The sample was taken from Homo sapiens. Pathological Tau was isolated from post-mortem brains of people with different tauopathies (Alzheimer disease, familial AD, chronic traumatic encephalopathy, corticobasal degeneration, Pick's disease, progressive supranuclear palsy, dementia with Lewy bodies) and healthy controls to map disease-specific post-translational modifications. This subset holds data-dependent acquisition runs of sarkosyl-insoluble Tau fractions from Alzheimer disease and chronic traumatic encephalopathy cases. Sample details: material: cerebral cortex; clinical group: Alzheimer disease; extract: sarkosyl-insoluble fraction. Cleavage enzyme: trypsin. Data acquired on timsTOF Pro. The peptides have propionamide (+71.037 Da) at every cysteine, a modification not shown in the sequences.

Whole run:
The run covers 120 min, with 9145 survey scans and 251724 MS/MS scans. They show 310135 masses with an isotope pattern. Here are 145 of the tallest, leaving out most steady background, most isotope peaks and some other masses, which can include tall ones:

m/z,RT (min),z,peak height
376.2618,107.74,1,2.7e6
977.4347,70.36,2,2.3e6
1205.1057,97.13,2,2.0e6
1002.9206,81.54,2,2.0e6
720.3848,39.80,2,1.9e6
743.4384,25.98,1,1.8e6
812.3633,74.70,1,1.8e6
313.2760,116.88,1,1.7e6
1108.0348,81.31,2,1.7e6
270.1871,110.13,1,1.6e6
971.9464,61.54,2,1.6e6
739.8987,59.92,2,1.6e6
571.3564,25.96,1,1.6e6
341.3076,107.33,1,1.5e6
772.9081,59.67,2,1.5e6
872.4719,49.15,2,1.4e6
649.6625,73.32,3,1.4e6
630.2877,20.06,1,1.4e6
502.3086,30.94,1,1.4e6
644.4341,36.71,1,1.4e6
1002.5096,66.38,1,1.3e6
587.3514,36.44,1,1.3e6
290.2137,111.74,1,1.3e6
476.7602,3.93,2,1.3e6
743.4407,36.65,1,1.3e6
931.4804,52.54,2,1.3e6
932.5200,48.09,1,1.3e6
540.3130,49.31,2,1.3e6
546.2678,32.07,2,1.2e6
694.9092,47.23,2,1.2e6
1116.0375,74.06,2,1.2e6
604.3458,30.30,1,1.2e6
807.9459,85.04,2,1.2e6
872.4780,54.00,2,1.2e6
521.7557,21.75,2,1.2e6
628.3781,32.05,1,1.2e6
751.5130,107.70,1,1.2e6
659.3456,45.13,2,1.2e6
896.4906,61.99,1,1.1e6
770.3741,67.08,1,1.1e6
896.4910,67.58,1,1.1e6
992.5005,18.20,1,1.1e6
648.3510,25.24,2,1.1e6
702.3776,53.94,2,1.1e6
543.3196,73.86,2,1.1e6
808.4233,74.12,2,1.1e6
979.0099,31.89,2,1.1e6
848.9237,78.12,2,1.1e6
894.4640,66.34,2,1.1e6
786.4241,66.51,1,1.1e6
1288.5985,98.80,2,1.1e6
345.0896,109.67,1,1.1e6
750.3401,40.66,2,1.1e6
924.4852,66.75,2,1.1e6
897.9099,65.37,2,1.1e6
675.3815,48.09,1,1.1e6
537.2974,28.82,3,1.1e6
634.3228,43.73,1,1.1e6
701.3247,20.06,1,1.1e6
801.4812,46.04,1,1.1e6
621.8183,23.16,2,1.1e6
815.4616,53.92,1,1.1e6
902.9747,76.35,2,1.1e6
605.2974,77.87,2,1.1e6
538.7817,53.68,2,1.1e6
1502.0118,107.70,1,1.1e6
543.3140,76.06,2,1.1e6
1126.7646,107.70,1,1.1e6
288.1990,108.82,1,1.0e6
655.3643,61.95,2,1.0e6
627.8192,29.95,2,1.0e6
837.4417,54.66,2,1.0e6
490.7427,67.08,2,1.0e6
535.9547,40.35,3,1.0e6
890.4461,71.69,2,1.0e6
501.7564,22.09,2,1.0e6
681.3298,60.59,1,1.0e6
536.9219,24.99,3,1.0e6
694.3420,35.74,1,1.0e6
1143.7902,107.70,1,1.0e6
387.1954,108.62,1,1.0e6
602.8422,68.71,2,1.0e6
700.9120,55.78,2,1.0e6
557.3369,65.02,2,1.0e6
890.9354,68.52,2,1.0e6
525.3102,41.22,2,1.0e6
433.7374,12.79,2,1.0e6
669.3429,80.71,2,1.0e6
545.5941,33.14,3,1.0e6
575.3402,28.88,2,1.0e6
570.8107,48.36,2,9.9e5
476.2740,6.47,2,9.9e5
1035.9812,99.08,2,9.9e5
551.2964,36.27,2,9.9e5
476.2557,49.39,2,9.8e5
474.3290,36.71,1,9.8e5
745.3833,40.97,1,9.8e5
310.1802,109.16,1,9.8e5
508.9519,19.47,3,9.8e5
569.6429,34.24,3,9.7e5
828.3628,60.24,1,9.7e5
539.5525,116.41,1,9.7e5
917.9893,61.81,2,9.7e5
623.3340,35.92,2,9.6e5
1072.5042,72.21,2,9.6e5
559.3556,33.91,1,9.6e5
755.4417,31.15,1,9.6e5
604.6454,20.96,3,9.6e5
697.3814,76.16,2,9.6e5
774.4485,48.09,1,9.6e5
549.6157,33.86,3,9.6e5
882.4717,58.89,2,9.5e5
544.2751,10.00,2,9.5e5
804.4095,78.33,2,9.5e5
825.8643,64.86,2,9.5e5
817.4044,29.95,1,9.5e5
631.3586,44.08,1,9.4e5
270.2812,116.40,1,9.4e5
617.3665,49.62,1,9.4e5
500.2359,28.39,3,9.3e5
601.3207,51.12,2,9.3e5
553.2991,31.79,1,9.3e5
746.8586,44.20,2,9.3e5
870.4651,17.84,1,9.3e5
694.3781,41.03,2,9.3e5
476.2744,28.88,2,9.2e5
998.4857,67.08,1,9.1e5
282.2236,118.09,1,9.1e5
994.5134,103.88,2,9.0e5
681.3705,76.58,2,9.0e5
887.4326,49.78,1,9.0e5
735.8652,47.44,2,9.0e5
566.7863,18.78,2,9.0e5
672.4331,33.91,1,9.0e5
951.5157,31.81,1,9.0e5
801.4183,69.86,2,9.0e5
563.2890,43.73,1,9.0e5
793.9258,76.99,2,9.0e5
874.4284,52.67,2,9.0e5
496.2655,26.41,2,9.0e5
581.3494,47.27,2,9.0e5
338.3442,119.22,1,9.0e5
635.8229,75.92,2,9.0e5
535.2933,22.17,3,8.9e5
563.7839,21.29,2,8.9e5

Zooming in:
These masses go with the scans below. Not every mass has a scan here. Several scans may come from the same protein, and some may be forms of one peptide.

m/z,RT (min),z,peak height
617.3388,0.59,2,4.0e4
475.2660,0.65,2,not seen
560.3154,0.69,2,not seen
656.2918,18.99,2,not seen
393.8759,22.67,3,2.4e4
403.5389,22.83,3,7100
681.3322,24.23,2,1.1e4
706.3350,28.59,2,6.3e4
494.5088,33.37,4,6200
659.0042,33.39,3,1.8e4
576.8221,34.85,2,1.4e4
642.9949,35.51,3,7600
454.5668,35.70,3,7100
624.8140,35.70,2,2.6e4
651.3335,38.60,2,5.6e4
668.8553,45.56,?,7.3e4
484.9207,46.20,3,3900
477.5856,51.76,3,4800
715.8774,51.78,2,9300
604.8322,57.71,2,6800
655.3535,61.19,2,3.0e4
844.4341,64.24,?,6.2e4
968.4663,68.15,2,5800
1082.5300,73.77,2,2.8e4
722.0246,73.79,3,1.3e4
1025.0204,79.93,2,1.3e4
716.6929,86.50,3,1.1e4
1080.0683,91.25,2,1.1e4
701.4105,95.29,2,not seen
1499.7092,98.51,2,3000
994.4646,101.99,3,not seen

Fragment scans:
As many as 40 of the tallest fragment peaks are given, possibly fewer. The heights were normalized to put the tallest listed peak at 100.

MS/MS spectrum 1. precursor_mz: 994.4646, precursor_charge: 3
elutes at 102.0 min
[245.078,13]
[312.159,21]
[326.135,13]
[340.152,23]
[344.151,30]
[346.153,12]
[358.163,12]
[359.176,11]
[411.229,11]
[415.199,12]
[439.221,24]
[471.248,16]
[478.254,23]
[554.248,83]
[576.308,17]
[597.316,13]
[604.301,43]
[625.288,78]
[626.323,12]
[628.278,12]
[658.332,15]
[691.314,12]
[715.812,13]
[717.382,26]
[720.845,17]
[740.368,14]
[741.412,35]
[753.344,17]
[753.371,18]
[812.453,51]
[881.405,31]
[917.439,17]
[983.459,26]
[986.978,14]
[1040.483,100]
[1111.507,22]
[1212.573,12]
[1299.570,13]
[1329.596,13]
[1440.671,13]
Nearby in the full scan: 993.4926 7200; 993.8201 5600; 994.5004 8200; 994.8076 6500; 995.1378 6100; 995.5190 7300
Best candidate: (pyro)-QVEVDAQQCMLEILDTAGTEQFTAMR [0.99]
Protein: Ras-related protein Rap-1b (RAP1B, P61224) (or a close relative)
Fragment assignments:
312.159: a3
340.152: b3
439.221: b4
471.248: int EILD
554.248: b5
625.288: b6
720.845: y13^2
753.344: b7
753.371: y6
881.405: b8
983.459: y8
1040.483: y9
1111.507: y10
1212.573: y11
1299.570: b11
1440.671: y13

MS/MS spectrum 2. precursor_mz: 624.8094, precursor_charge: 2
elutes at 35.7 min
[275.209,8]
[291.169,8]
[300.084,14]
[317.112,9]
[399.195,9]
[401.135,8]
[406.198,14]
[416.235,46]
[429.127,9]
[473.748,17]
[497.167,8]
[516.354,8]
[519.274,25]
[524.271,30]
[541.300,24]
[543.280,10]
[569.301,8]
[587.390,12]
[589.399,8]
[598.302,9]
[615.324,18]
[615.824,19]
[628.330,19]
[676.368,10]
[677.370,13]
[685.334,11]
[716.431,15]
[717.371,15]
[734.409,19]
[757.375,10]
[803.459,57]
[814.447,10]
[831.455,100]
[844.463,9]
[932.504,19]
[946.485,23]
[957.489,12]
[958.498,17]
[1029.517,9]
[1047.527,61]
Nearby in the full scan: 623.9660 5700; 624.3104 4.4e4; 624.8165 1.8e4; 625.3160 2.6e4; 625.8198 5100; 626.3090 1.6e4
Best candidate: SNDESEAAGLKK [0.99]
Protein: PH and SEC7 domain-containing protein 3 (PSD3, Q9NYI0)
Fragment assignments:
275.209: y2
300.084: b3-NH3
317.112: b3
429.127: b4-NH3
516.354: y5
524.271: y10^2
587.390: y6
716.431: y7
803.459: y8
932.504: y9
1029.517: y10-H2O
1047.527: y10

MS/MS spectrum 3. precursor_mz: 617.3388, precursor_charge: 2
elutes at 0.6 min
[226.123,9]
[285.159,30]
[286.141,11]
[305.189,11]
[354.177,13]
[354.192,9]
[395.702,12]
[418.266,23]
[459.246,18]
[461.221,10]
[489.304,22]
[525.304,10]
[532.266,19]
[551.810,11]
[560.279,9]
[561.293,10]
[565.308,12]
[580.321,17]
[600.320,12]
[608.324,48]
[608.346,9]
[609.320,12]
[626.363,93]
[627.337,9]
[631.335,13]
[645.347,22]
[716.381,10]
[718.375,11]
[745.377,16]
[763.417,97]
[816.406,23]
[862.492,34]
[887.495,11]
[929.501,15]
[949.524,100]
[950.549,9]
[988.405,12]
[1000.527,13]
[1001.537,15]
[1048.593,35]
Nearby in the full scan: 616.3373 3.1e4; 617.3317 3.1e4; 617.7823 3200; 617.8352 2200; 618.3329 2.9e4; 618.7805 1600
Best candidate: NAVSVHHALASK [0.99]
Protein: PH and SEC7 domain-containing protein 3 (PSD3, Q9NYI0)
Fragment assignments:
285.159: b3
354.177: b4-H2O
418.266: y4
459.246: int HHAL
489.304: y5
551.810: y11-NH3^2
580.321: a6
608.324: b6
608.346: y6-H2O
626.363: y6
745.377: b7
763.417: y7
816.406: b8
862.492: y8
929.501: b9
949.524: y9
1000.527: b10
1001.537: b10 iso1
1048.593: y10

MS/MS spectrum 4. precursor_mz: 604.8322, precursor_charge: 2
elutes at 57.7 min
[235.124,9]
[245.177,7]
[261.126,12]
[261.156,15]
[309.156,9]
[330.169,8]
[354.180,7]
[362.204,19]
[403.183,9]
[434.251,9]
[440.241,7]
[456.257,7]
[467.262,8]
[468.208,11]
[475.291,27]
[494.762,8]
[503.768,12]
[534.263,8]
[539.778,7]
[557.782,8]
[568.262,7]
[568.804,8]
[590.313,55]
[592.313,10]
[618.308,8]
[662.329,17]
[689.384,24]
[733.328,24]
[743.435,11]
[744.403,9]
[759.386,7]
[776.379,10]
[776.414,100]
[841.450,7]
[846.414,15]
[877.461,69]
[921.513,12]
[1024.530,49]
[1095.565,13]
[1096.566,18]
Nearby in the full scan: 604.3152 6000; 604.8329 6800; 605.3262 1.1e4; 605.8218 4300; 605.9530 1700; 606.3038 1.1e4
Best candidate: LAFTSVDLTNK [0.99]
Protein: Acyl-coenzyme A thioesterase 13 (ACOT13, Q9NPJ3)
Fragment assignments:
261.156: y2
362.204: y3
403.183: int TSVD
475.291: y4
503.768: y9-H2O^2
539.778: y10-NH3^2
590.313: y5
689.384: y6
759.386: y7-NH3
776.414: y7
877.461: y8
1024.530: y9
1095.565: y10

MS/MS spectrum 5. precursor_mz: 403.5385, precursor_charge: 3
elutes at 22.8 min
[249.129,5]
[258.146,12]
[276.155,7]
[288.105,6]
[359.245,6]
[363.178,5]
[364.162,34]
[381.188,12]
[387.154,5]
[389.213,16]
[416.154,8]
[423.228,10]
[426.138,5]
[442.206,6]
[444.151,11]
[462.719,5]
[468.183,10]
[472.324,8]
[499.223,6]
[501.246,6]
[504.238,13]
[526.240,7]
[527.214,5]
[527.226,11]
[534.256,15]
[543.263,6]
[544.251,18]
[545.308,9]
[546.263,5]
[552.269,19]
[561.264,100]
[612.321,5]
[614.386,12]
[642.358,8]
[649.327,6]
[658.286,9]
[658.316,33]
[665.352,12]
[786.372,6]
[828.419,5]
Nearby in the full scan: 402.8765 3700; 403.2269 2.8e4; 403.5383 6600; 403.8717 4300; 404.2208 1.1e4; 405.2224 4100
Best candidate: KDHYLEFEK [0.99]
Protein: PH and SEC7 domain-containing protein 3 (PSD3, Q9NYI0)
Fragment assignments:
258.146: y2-H2O
276.155: y2
363.178: b3-H2O
364.162: b3-NH3
381.188: b3
416.154: int DHY
423.228: y3
526.240: b4-H2O
527.226: b4-NH3
534.256: y4-H2O
544.251: b4
552.269: y4
665.352: y5
786.372: b6
828.419: y6

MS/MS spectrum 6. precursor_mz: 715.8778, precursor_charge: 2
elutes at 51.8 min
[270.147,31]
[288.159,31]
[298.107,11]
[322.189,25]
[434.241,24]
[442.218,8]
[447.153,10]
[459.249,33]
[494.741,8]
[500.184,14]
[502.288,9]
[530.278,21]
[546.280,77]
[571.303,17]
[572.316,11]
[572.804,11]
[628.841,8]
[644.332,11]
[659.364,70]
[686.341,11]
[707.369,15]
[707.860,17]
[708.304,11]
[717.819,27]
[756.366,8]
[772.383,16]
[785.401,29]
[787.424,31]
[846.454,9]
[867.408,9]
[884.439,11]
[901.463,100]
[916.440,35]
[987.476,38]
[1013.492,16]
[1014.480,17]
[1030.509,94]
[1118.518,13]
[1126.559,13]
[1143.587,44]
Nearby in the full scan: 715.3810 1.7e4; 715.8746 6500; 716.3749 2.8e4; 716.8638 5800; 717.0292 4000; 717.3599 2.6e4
Best candidate: SSLLENQISHFR [0.99]
Protein: Calcium-dependent secretion activator 2 (CADPS2, Q86UW7)
Fragment assignments:
270.147: b3-H2O
288.159: b3
322.189: y2
442.218: y3-NH3
459.249: y3
502.288: a5
530.278: b5
546.280: y4
628.841: y10^2
644.332: b6
659.364: y5
707.369: p-NH3^2
772.383: b7
787.424: y6
884.439: y7-NH3
901.463: y7
1013.492: y8-NH3
1030.509: y8
1126.559: y9-NH3
1143.587: y9

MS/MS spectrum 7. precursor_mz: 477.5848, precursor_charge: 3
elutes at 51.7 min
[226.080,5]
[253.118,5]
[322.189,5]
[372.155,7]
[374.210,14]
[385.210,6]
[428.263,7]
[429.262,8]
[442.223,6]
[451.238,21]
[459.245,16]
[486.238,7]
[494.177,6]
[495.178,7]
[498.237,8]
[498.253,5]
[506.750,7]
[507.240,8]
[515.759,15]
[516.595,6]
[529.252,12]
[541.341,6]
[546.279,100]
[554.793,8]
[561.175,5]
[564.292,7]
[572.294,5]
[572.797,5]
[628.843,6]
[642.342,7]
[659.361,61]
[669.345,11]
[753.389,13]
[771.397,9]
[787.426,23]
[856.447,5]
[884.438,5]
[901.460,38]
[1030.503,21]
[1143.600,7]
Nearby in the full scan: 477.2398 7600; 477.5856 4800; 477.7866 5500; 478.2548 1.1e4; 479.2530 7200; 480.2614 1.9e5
The same neutral mass as scan 6, at another charge and at about the same time. Shared peaks include that scan's y3, y4, y5, y6, y7, y8, y9 and y10^2.
Best candidate: SSLLENQISHFR [0.99]
Protein: Calcium-dependent secretion activator 2 (CADPS2, Q86UW7)
Fragment assignments:
322.189: y2
372.155: int ENQ
385.210: y6-H2O^2
442.223: y3-NH3
451.238: y7^2
459.245: y3
506.750: y8-H2O^2
507.240: y8-NH3^2
515.759: y8^2
529.252: y4-NH3
546.279: y4
572.294: y9^2
572.797: y9^2 iso1
628.843: y10^2
642.342: y5-NH3
659.361: y5
787.426: y6
884.438: y7-NH3
901.460: y7
1030.503: y8
1143.600: y9

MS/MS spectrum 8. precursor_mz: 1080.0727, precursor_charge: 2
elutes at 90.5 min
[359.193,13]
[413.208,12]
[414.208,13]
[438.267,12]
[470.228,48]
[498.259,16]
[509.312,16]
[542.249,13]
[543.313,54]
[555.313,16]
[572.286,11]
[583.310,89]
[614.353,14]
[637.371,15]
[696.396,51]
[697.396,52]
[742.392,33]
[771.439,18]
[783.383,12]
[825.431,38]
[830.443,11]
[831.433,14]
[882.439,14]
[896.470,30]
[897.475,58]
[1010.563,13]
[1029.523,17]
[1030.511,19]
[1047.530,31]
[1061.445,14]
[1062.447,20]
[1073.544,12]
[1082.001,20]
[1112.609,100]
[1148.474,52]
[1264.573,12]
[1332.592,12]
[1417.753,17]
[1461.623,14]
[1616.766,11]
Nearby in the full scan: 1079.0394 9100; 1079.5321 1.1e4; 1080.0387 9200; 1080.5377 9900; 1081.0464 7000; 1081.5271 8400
Best candidate: INCVAAVFSAPPFPAAIGSQK [0.60]
Protein: PH and SEC7 domain-containing protein 3 (PSD3, Q9NYI0), if the peptide is right
Fragment assignments:
572.286: b5
742.392: b7
771.439: y8
1029.523: b10-H2O
1030.511: b10-NH3
1047.530: b10
1112.609: y11
1417.753: y14

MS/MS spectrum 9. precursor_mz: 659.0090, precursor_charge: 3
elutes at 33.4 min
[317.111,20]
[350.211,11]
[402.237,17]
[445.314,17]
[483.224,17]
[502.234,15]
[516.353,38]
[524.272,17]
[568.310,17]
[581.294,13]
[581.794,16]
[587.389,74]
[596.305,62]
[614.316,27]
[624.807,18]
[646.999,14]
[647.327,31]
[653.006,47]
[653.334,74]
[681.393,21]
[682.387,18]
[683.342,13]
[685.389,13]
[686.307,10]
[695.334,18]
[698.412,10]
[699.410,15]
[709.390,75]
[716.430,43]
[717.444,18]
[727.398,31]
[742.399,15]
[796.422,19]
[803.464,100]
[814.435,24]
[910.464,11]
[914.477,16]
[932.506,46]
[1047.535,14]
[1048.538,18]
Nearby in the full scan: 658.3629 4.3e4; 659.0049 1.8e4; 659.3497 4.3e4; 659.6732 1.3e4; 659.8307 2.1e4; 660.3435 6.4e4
Relative to scan 2, the neutral mass is about 726.40 Da heavier. Recurring here: that scan's y5, y6, y7, y8, y9, y10 and y10^2.
Best candidate: EGGKELLSNDESEAAGLKK [0.99]
Protein: PH and SEC7 domain-containing protein 3 (PSD3, Q9NYI0)
Fragment assignments:
317.111: int SND
350.211: y7-NH3^2
402.237: y8^2
445.314: y4
483.224: b5-H2O
516.353: y5
524.272: y10^2
581.294: y11^2
581.794: y11^2 iso1
587.389: y6
596.305: b6-H2O
614.316: b6
624.807: y12^2
653.006: p-H2O^3
653.334: p-NH3^3
686.307: b13-NH3^2
698.412: y7-H2O
699.410: y7-NH3
709.390: b7-H2O
716.430: y7
727.398: b7
796.422: b8-H2O
803.464: y8
814.435: b8
910.464: b9-H2O
932.506: y9
1047.535: y10
1048.538: y10 iso1

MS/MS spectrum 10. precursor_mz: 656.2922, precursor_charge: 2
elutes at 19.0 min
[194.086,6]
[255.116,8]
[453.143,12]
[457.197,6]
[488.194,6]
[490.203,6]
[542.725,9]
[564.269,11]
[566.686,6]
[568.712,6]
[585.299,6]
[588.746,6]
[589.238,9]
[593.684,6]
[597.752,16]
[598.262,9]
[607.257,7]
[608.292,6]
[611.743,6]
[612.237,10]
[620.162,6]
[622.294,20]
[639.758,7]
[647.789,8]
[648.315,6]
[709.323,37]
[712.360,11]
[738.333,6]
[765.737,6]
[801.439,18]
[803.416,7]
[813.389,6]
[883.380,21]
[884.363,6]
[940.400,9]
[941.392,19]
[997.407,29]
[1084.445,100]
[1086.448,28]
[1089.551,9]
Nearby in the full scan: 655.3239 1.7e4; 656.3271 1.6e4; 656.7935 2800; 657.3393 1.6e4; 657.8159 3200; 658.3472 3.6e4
Best candidate: VQSGGCSANDFR [0.99]
Protein: Calcium-dependent secretion activator 2 (CADPS2, Q86UW7)
Fragment assignments:
490.203: y9-H2O^2
542.725: y10^2
597.752: y11-H2O^2
622.294: y5
709.323: y6
883.380: y7
940.400: y8
997.407: y9
1084.445: y10

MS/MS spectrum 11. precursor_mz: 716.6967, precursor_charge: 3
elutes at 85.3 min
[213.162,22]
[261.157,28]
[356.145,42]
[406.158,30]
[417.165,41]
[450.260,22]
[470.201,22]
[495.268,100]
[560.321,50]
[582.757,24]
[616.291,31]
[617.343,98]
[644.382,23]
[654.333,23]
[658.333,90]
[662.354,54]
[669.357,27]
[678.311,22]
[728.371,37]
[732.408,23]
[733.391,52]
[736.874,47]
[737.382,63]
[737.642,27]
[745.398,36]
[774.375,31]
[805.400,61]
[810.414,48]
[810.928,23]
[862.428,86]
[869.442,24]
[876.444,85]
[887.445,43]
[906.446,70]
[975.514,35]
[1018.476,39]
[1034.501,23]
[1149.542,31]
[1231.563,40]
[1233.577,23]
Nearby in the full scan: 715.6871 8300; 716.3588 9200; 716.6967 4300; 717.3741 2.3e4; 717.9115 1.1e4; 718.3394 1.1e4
Best candidate: VLLFQTQSPEEMQGWINK [0.90]
Protein: PH and SEC7 domain-containing protein 3 (PSD3, Q9NYI0)
Fragment assignments:
213.162: b2
261.157: y2
356.145: int PEE
560.321: y4
616.291: y10^2
617.343: y5
728.371: y6-NH3
745.398: y6
774.375: y13^2
876.444: y7
1231.563: y10
Probable second peptide in the scan: LGTEEFPLIDQTFYPNHK, 3+, precursor 717.02. Ions: y4 495.268, y5 658.333, y6 805.400, y7 906.446, y9 1149.542

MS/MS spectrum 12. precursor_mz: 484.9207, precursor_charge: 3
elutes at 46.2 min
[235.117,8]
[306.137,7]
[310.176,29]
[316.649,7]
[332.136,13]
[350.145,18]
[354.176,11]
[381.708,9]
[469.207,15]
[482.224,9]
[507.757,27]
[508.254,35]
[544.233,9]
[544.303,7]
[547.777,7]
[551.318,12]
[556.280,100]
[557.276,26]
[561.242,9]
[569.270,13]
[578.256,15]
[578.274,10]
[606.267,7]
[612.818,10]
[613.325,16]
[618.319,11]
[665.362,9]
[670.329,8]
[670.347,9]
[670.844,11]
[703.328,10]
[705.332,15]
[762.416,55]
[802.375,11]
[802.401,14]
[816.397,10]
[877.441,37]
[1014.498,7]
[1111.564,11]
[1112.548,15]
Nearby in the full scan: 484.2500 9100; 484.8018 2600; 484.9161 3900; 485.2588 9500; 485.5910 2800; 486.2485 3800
Best candidate: LDIPHDPNAAVYK [0.99]
Protein: PH and SEC7 domain-containing protein 3 (PSD3, Q9NYI0)
Fragment assignments:
235.117: int PH
310.176: y2
350.145: int PHD
354.176: int PNAA
381.708: y7^2
507.757: y9^2
551.318: y5
556.280: y10^2
561.242: int PHDPN
612.818: y11^2
665.362: y6
670.329: y12^2
762.416: y7
877.441: y8
1014.498: y9
1111.564: y10

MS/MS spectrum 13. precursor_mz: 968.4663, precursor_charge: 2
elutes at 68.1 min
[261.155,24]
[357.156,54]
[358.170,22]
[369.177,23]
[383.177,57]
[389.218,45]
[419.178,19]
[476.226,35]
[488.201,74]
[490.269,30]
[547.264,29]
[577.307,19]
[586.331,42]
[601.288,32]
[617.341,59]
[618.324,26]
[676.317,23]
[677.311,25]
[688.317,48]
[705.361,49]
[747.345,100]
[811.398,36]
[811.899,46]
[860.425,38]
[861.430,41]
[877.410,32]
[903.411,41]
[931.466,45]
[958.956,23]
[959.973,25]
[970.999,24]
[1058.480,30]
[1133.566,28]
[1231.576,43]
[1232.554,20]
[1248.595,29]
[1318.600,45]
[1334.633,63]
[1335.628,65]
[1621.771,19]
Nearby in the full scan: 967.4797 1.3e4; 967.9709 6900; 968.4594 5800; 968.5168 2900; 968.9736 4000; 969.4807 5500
Best candidate: LFQTQSPEEMQGWINK [0.90]
Protein: PH and SEC7 domain-containing protein 3 (PSD3, Q9NYI0)
Fragment assignments:
261.155: b2
358.170: int QTQ
389.218: b3
490.269: b4
601.288: b5-NH3
617.341: y5
618.324: b5
688.317: b6-NH3
705.361: b6
903.411: y15-NH3^2
931.466: b8
959.973: p-NH3^2
1231.576: y10
1318.600: y11

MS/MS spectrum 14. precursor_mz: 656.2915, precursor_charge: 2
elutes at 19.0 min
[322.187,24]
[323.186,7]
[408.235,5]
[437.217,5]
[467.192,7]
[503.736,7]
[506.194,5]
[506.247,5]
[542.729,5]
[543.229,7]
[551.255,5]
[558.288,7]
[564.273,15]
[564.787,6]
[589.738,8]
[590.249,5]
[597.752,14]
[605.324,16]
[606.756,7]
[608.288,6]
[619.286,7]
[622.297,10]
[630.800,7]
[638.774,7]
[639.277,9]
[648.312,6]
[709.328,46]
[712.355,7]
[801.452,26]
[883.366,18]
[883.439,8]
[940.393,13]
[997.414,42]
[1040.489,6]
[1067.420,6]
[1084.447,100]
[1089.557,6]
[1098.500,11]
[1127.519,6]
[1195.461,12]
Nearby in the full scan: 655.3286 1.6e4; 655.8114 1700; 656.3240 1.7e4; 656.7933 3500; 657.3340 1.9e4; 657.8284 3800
Same precursor as scan 10 and at about the same time. The peaks in common include that scan's y5, y6, y7, y8, y9, y10 and y10^2.
Best candidate: VQSGGCSANDFR [0.99]
Protein: Calcium-dependent secretion activator 2 (CADPS2, Q86UW7)
Fragment assignments:
322.187: y2
437.217: y3
542.729: y10^2
543.229: y10^2 iso1
551.255: y4
597.752: y11-H2O^2
606.756: y11^2
622.297: y5
709.328: y6
883.366: y7
940.393: y8
997.414: y9
1067.420: y10-NH3
1084.447: y10

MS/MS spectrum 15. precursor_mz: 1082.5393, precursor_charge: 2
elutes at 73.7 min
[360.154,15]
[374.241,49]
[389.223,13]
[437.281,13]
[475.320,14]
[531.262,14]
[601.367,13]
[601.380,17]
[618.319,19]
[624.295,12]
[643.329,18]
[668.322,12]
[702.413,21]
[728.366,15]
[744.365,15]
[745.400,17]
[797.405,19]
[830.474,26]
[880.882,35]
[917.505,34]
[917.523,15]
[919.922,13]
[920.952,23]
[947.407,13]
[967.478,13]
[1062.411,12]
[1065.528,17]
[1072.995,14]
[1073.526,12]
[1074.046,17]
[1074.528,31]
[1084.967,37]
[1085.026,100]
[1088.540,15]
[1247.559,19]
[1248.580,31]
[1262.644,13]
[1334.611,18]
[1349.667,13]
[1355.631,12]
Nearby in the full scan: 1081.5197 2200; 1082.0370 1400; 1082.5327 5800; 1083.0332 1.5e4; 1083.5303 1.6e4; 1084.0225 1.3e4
Against scan 11, this peptide measures about 16.00 Da heavier. The peaks in common include scan 11's y6. Moved by the same mass, divided by the ion's charge: scan 11's y10 to 1247.559, y10^2 to 624.295.
Best candidate: VLLFQTQSPEEM(ox)QGWINK [0.90]
Protein: PH and SEC7 domain-containing protein 3 (PSD3, Q9NYI0)
Fragment assignments:
374.241: y3
601.367: b5
624.295: y10^2
702.413: b6
728.366: y6-NH3
745.400: y6
830.474: b7
917.505: b8
919.922: y15^2
967.478: y16-H2O^2
1073.526: p-H2O^2
1074.046: p-NH3^2
1247.559: y10
1334.611: y11

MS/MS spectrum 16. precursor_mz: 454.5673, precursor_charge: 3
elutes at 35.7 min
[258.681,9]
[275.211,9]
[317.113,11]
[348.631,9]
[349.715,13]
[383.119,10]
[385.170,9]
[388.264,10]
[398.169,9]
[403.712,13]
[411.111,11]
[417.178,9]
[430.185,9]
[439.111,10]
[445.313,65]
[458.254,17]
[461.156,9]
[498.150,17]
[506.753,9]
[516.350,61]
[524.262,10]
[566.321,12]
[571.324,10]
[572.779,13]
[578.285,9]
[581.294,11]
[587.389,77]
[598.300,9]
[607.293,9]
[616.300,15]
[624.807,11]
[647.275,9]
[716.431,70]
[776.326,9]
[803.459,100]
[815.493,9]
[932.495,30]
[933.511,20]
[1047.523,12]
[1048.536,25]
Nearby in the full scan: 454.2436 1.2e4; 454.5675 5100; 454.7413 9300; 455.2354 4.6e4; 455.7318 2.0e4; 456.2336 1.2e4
Compared with scan 2, this peptide measures about 113.08 Da heavier. Recurring here: scan 2's y2, y5, y6, y7, y8, y9, y10 and y10^2. Moved by the same mass: that scan's b3 to 430.185 (b4 here).
Best candidate: LSNDESEAAGLKK [0.99]
Protein: PH and SEC7 domain-containing protein 3 (PSD3, Q9NYI0)
Fragment assignments:
258.681: y5^2
275.211: y2
349.715: y7-H2O^2
430.185: b4
445.313: y4
516.350: y5
524.262: y10^2
572.779: y11-NH3^2
581.294: y11^2
587.389: y6
616.300: y12-NH3^2
624.807: y12^2
716.431: y7
803.459: y8
932.495: y9
1047.523: y10

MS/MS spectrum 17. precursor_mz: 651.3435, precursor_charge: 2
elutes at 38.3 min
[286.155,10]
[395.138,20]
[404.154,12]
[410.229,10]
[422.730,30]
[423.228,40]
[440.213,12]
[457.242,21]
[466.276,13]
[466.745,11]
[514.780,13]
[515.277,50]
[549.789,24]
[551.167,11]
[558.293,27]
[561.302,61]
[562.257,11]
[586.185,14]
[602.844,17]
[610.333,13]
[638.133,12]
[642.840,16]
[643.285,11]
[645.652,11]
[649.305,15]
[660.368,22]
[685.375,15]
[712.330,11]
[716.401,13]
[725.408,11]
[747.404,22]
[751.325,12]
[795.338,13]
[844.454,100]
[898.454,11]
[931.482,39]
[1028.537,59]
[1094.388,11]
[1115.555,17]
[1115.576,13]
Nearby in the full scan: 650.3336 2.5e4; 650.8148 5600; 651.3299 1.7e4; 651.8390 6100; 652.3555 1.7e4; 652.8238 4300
Best candidate: SVSPSPSVLSEGR [0.99]
Protein: Calcium-dependent secretion activator 2 (CADPS2, Q86UW7)
Fragment assignments:
422.730: y8^2
440.213: b5-H2O
457.242: y9-H2O^2
514.780: y10^2
558.293: y11^2
561.302: y5
660.368: y6
747.404: y7
844.454: y8
931.482: y9
1028.537: y10
1115.576: y11

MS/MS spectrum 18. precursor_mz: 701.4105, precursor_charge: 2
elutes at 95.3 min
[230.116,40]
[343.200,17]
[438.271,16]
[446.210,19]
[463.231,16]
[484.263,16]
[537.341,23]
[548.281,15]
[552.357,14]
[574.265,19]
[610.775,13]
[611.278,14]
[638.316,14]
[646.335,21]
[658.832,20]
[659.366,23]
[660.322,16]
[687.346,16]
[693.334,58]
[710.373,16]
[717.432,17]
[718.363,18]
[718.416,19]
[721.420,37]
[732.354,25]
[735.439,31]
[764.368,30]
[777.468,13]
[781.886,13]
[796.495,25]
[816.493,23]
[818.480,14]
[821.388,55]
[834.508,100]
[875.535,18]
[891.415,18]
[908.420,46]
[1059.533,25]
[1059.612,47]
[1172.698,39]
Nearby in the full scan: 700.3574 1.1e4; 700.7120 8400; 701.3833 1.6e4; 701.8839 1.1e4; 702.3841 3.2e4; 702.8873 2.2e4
Best candidate: VPSLPLNLPQIPN [0.65]
Protein: Calcium-dependent secretion activator 2 (CADPS2, Q86UW7), if the peptide is right
Fragment assignments:
230.116: y2
343.200: y3
438.271: int LPLN
721.420: b7
816.493: b8-H2O
834.508: b8
1059.612: b10
1172.698: b11

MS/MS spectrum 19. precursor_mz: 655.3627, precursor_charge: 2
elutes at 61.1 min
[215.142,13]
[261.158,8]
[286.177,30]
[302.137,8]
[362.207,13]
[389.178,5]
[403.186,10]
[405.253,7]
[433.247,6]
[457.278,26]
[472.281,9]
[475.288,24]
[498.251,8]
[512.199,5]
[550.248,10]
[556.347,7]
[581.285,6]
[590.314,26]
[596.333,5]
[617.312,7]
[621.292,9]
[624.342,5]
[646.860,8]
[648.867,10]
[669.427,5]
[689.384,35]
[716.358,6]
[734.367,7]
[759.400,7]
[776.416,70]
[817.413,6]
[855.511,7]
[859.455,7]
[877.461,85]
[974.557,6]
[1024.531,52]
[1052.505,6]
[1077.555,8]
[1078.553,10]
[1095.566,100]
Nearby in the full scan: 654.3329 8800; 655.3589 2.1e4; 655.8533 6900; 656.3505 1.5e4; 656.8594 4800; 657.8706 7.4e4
Compared with scan 4, the neutral mass is about 101.06 Da heavier. Recurring here: that scan's y3, y4, y5, y6, y7, y8, y9 and y10.
Best candidate: TLAFTSVDLTNK [0.99]
Protein: Acyl-coenzyme A thioesterase 13 (ACOT13, Q9NPJ3)
Fragment assignments:
215.142: b2
261.158: y2
286.177: b3
302.137: int SVD
362.207: y3
403.186: int TSVD
405.253: a4
433.247: b4
457.278: y4-H2O
475.288: y4
590.314: y5
689.384: y6
759.400: y7-NH3
776.416: y7
817.413: b8-H2O
859.455: y8-H2O
877.461: y8
1024.531: y9
1077.555: y10-H2O
1078.553: y10-NH3
1095.566: y10

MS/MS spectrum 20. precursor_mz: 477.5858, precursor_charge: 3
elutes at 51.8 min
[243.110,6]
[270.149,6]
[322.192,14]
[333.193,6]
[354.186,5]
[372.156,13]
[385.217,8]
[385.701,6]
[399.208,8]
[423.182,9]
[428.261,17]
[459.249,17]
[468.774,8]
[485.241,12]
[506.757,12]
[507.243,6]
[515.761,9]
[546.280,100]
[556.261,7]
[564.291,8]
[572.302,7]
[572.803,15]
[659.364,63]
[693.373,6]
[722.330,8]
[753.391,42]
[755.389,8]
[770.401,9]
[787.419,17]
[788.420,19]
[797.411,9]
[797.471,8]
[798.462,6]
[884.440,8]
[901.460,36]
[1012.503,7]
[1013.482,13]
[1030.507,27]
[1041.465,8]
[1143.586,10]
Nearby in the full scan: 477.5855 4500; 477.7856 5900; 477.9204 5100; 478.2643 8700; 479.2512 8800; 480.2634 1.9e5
Same precursor as scan 7 and at about the same time. Shared peaks include scan 7's y4, y5, y6, y7, y8, y8^2, y9 and y9^2.
Best candidate: SSLLENQISHFR [0.99]
Protein: Calcium-dependent secretion activator 2 (CADPS2, Q86UW7)
Fragment assignments:
243.110: int NQ
270.149: b3-H2O
322.192: y2
385.701: y6-NH3^2
459.249: y3
506.757: y8-H2O^2
507.243: y8-NH3^2
515.761: y8^2
546.280: y4
572.302: y9^2
659.364: y5
770.401: y6-NH3
787.419: y6
884.440: y7-NH3
901.460: y7
1012.503: y8-H2O
1013.482: y8-NH3
1030.507: y8
1143.586: y9

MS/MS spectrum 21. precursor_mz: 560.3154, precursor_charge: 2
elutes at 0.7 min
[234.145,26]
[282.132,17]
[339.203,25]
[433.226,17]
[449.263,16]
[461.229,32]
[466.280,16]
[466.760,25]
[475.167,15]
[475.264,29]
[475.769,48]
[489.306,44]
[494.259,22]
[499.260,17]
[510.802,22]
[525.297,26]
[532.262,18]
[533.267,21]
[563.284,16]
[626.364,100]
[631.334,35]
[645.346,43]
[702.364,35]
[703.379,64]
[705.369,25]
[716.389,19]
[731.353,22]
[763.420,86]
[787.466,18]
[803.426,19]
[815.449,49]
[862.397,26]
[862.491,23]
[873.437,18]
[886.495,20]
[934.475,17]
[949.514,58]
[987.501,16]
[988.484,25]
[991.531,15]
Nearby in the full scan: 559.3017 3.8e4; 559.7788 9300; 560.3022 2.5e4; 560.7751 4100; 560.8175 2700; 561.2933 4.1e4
Against scan 3, this peptide measures about 114.05 Da lighter. Recurring here: that scan's y5, y6, y7, y8 and y9. Shifted by that mass: that scan's b7 to 631.334 (b6 here), b8 to 702.364 (b7 here), b9 to 815.449 (b8 here), b10 to 886.495 (b9 here).
Best candidate: AVSVHHALASK [0.99]
Protein: PH and SEC7 domain-containing protein 3 (PSD3, Q9NYI0)
Fragment assignments:
234.145: y2
339.203: b4-H2O
461.229: int SVHH
466.760: y9-NH3^2
475.264: y9^2
489.306: y5
626.364: y6
631.334: b6
702.364: b7
763.420: y7
815.449: b8
862.491: y8
886.495: b9
949.514: y9

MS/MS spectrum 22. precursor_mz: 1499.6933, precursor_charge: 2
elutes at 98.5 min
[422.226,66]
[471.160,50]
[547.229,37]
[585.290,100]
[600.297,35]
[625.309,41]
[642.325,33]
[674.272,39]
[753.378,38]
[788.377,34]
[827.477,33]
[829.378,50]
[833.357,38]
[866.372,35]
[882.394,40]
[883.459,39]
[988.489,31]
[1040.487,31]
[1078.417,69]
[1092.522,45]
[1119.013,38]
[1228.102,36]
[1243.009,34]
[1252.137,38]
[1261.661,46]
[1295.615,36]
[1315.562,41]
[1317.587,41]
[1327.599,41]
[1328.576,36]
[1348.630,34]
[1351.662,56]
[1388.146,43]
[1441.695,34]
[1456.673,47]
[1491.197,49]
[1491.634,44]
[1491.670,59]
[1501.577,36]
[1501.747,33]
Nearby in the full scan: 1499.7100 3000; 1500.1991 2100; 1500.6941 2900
Best candidate: QVEVDAQQCMLEILDTAGTEQFTAMR [0.60]
Protein: Ras-related protein Rap-1b (RAP1B, P61224) (or a close relative), if the peptide is right
Fragment assignments:
625.309: y5
753.378: y6
1040.487: y9
1327.599: y12
1491.197: p-NH3^2

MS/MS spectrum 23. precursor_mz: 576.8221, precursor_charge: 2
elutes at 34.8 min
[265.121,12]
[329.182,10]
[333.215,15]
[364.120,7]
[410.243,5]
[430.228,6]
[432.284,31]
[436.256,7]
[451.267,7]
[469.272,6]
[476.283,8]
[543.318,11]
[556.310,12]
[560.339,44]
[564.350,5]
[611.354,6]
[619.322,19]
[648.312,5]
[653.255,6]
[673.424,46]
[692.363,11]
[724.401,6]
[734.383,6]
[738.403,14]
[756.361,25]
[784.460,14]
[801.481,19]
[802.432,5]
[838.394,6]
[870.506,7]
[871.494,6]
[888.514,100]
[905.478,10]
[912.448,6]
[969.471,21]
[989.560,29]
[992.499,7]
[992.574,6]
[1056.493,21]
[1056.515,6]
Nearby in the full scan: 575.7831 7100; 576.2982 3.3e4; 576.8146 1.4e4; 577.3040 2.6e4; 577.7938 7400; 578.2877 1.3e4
Best candidate: YTSQLQVSVK [0.99]
Protein: Centrosomal protein of 170 kDa protein B (CEP170B, Q9Y4F5)
Fragment assignments:
265.121: b2
329.182: int SQL
333.215: y3
430.228: int TSQL
432.284: y4
543.318: y5-NH3
560.339: y5
673.424: y6
784.460: y7-NH3
801.481: y7
870.506: y8-H2O
871.494: y8-NH3
888.514: y8
989.560: y9

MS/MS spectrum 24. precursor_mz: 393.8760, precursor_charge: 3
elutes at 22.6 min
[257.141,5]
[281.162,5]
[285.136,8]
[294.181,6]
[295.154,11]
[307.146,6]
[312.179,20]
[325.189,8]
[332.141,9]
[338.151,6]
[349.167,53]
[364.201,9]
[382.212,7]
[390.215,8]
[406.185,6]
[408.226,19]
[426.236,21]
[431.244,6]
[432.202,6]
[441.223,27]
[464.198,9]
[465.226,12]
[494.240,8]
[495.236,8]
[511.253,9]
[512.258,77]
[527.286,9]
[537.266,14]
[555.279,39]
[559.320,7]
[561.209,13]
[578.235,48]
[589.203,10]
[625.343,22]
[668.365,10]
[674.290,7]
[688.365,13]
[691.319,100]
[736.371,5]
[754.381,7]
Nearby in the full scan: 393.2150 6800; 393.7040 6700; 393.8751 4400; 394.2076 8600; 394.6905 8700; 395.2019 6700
Best candidate: QIT(-h2o)TELAEHR [0.45]; alternatively QITT(-h2o)ELAEHR [0.40]
Protein: PH and SEC7 domain-containing protein 3 (PSD3, Q9NYI0)
Fragment assignments for the first candidate:
295.154: y2-NH3
312.179: y2
325.189: b3
408.226: b4-H2O
426.236: b4
441.223: y3
495.236: y4-NH3
512.258: y4
527.286: a5
537.266: b5-H2O
555.279: b5
625.343: y5
668.365: b6
736.371: y6-H2O
754.381: y6

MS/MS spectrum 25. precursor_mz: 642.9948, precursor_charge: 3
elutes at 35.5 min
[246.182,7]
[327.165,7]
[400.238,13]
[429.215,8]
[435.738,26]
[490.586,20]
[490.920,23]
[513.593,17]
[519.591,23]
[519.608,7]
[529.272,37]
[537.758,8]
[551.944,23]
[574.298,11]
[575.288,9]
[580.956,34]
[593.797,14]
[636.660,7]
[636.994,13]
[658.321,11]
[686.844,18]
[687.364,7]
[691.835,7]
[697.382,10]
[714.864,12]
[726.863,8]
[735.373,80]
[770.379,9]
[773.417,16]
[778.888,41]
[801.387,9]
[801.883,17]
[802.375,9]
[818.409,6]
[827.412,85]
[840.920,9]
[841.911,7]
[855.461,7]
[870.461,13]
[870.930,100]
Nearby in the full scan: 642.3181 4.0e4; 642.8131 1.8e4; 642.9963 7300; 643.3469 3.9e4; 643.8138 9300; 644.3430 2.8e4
Relative to scan 17, this peptide measures about 625.29 Da heavier. Moved by the same mass, divided by the ion's charge: that scan's y8^2 to 735.373 (y13^2 here), y10^2 to 827.412 (y15^2 here), y11^2 to 870.930 (y16^2 here).
Best candidate: SVSPSPSVLSEGRDEPQR [0.99]
Protein: Calcium-dependent secretion activator 2 (CADPS2, Q86UW7)
Fragment assignments:
429.215: y7^2
529.272: y4
551.944: y15^3
580.956: y16^3
593.797: y10^2
636.994: p-H2O^3
686.844: y12^2
726.863: y13-NH3^2
735.373: y13^2
770.379: y14-NH3^2
778.888: y14^2
818.409: y15-H2O^2
827.412: y15^2
870.930: y16^2

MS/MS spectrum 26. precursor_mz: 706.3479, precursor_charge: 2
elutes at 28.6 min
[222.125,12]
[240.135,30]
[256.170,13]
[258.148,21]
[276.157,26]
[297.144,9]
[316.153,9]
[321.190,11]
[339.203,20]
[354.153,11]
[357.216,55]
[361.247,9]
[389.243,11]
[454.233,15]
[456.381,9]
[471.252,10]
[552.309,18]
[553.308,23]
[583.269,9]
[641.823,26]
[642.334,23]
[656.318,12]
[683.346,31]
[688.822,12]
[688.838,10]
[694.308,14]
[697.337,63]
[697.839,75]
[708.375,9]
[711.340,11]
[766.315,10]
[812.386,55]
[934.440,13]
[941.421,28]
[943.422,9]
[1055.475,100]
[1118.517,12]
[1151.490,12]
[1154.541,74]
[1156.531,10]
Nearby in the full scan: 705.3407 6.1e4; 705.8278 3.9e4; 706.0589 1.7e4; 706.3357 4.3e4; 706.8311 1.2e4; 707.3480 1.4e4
Best candidate: EKVNEEMYIEK [0.99]
Protein: Calcium-dependent secretion activator 2 (CADPS2, Q86UW7)
Fragment assignments:
240.135: b2-H2O
258.148: b2
276.157: y2
339.203: b3-H2O
357.216: b3
389.243: y3
454.233: b4-NH3
471.252: b4
552.309: y4
583.269: b5-NH3
641.823: y10^2
683.346: y5
697.337: p-H2O^2
697.839: p-NH3^2
711.340: b6-H2O
812.386: y6
941.421: y7
1055.475: y8
1118.517: b9-H2O
1154.541: y9

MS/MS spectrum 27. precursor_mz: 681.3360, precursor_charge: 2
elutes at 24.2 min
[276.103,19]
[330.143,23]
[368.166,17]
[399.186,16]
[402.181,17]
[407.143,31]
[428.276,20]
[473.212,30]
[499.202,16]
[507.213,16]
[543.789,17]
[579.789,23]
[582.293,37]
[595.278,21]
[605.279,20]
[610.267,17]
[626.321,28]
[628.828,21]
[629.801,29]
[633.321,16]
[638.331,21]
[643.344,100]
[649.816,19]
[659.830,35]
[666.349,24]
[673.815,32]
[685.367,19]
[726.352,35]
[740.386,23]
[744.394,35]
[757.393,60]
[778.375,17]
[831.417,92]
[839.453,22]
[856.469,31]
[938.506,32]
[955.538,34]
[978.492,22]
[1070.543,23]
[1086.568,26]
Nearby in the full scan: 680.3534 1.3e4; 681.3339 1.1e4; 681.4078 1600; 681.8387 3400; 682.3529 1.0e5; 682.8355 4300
Best candidate: TCMVVAEERPR [0.99]
Protein: Disco-interacting protein 2 homolog A (DIP2A, Q14689)
Fragment assignments:
276.103: b2
407.143: b3
428.276: y3
543.789: y9^2
605.279: b5
757.393: y6
839.453: y7-NH3
856.469: y7
938.506: y8-NH3
955.538: y8
1086.568: y9

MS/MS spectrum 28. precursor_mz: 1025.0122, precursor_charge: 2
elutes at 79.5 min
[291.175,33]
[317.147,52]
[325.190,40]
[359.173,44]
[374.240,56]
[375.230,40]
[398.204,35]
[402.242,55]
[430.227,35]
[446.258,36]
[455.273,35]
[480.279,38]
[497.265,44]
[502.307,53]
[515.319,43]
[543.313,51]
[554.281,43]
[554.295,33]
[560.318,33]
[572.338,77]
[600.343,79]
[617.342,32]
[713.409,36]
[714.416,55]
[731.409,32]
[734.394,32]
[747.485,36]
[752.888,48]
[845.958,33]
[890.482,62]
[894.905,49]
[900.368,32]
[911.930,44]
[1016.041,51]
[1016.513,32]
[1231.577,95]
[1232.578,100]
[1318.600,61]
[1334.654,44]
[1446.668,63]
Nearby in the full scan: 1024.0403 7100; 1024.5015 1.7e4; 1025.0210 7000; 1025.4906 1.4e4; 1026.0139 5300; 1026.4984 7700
Relative to scan 11, the neutral mass is about 99.06 Da lighter. The peaks in common include that scan's y4, y5 and y10.
Best candidate: LLFQTQSPEEMQGWINK [0.99]
Protein: PH and SEC7 domain-containing protein 3 (PSD3, Q9NYI0)
Fragment assignments:
317.147: int TQS
374.240: b3
502.307: b4
560.318: y4
617.342: y5
713.409: b6-H2O
731.409: b6
911.930: y15^2
1016.513: p-NH3^2
1231.577: y10
1232.578: y10 iso1
1318.600: y11
1446.668: y12

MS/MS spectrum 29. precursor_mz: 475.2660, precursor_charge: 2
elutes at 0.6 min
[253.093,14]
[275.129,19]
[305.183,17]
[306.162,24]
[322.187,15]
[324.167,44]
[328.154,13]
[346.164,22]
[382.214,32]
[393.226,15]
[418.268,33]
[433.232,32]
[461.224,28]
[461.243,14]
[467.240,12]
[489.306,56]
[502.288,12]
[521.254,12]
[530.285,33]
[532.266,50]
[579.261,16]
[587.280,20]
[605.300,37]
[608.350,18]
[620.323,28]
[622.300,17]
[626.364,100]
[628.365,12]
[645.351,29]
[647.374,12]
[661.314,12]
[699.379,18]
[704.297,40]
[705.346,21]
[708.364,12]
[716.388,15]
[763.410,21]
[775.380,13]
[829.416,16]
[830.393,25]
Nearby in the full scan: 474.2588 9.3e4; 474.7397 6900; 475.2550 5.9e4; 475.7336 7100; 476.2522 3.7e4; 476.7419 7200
Relative to scan 21, the neutral mass is about 170.10 Da lighter. The peaks in common include scan 21's y5 and y6. Shifted by that mass: scan 21's b6 to 461.224 (b4 here), b7 to 532.266 (b5 here), b8 to 645.351 (b6 here), b9 to 716.388 (b7 here).
Best candidate: SVHHALASK [0.99]
Protein: PH and SEC7 domain-containing protein 3 (PSD3, Q9NYI0)
Fragment assignments:
275.129: int HH
305.183: y3
322.187: int HAL
324.167: b3
346.164: int HHA
382.214: y7^2
393.226: int HALA
418.268: y4
433.232: a4
461.224: b4
489.306: y5
532.266: b5
608.350: y6-H2O
626.364: y6
645.351: b6
716.388: b7

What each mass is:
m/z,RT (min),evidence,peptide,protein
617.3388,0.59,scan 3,NAVSVHHALASK,PSD3
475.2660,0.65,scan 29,SVHHALASK,PSD3
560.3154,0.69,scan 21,AVSVHHALASK,PSD3
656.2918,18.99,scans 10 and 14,VQSGGCSANDFR,CADPS2
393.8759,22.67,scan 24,QIT(-h2o)TELAEHR (site uncertain),PSD3
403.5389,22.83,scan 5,KDHYLEFEK,PSD3
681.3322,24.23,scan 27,TCMVVAEERPR,DIP2A
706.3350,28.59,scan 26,EKVNEEMYIEK,CADPS2
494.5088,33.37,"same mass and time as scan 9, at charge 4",EGGKELLSNDESEAAGLKK,PSD3
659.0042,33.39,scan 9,EGGKELLSNDESEAAGLKK,PSD3
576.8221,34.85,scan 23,YTSQLQVSVK,CEP170B
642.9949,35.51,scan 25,SVSPSPSVLSEGRDEPQR,CADPS2
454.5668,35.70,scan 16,LSNDESEAAGLKK,PSD3
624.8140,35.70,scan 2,SNDESEAAGLKK,PSD3
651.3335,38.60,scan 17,SVSPSPSVLSEGR,CADPS2
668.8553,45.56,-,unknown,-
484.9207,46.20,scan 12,LDIPHDPNAAVYK,PSD3
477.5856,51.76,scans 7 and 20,SSLLENQISHFR,CADPS2
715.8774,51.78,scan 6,SSLLENQISHFR,CADPS2
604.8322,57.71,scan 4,LAFTSVDLTNK,ACOT13
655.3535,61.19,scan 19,TLAFTSVDLTNK,ACOT13
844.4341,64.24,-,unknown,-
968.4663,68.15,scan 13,LFQTQSPEEMQGWINK,PSD3
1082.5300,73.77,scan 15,VLLFQTQSPEEM(ox)QGWINK,PSD3
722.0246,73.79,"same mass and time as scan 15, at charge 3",VLLFQTQSPEEM(ox)QGWINK,PSD3
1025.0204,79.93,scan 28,LLFQTQSPEEMQGWINK,PSD3
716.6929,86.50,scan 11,VLLFQTQSPEEMQGWINK,PSD3
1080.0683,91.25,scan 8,INCVAAVFSAPPFPAAIGSQK (uncertain),"PSD3, if the peptide is right"
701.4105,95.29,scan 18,VPSLPLNLPQIPN (uncertain),"CADPS2, if the peptide is right"
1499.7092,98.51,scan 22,QVEVDAQQCMLEILDTAGTEQFTAMR (uncertain),"RAP1B (or a close relative), if the peptide is right"
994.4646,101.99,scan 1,(pyro)-QVEVDAQQCMLEILDTAGTEQFTAMR,RAP1B (or a close relative)

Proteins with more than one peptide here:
- Scans 2, 3, 5, 9, 11, 12, 13, 15, 16, 21, 24, 28 and 29: 12 peptides of PH and SEC7 domain-containing protein 3 (PSD3, Q9NYI0). These scans cover residues 776-788, 844-855, 875-892, 942-951, 970-978 and 990-1008 of its 1048 residues. Scan 8 may belong here too.
- Scans 4 and 19: 2 peptides of Acyl-coenzyme A thioesterase 13 (ACOT13, Q9NPJ3). These scans cover residues 112-123 of its 140 residues.
- Scans 6, 7, 10, 14, 17, 20, 25 and 26: 5 peptides of Calcium-dependent secretion activator 2 (CADPS2, Q86UW7). These scans cover residues 56-73, 163-174, 752-763 and 1191-1201 of its 1296 residues. Scan 18 may belong here too.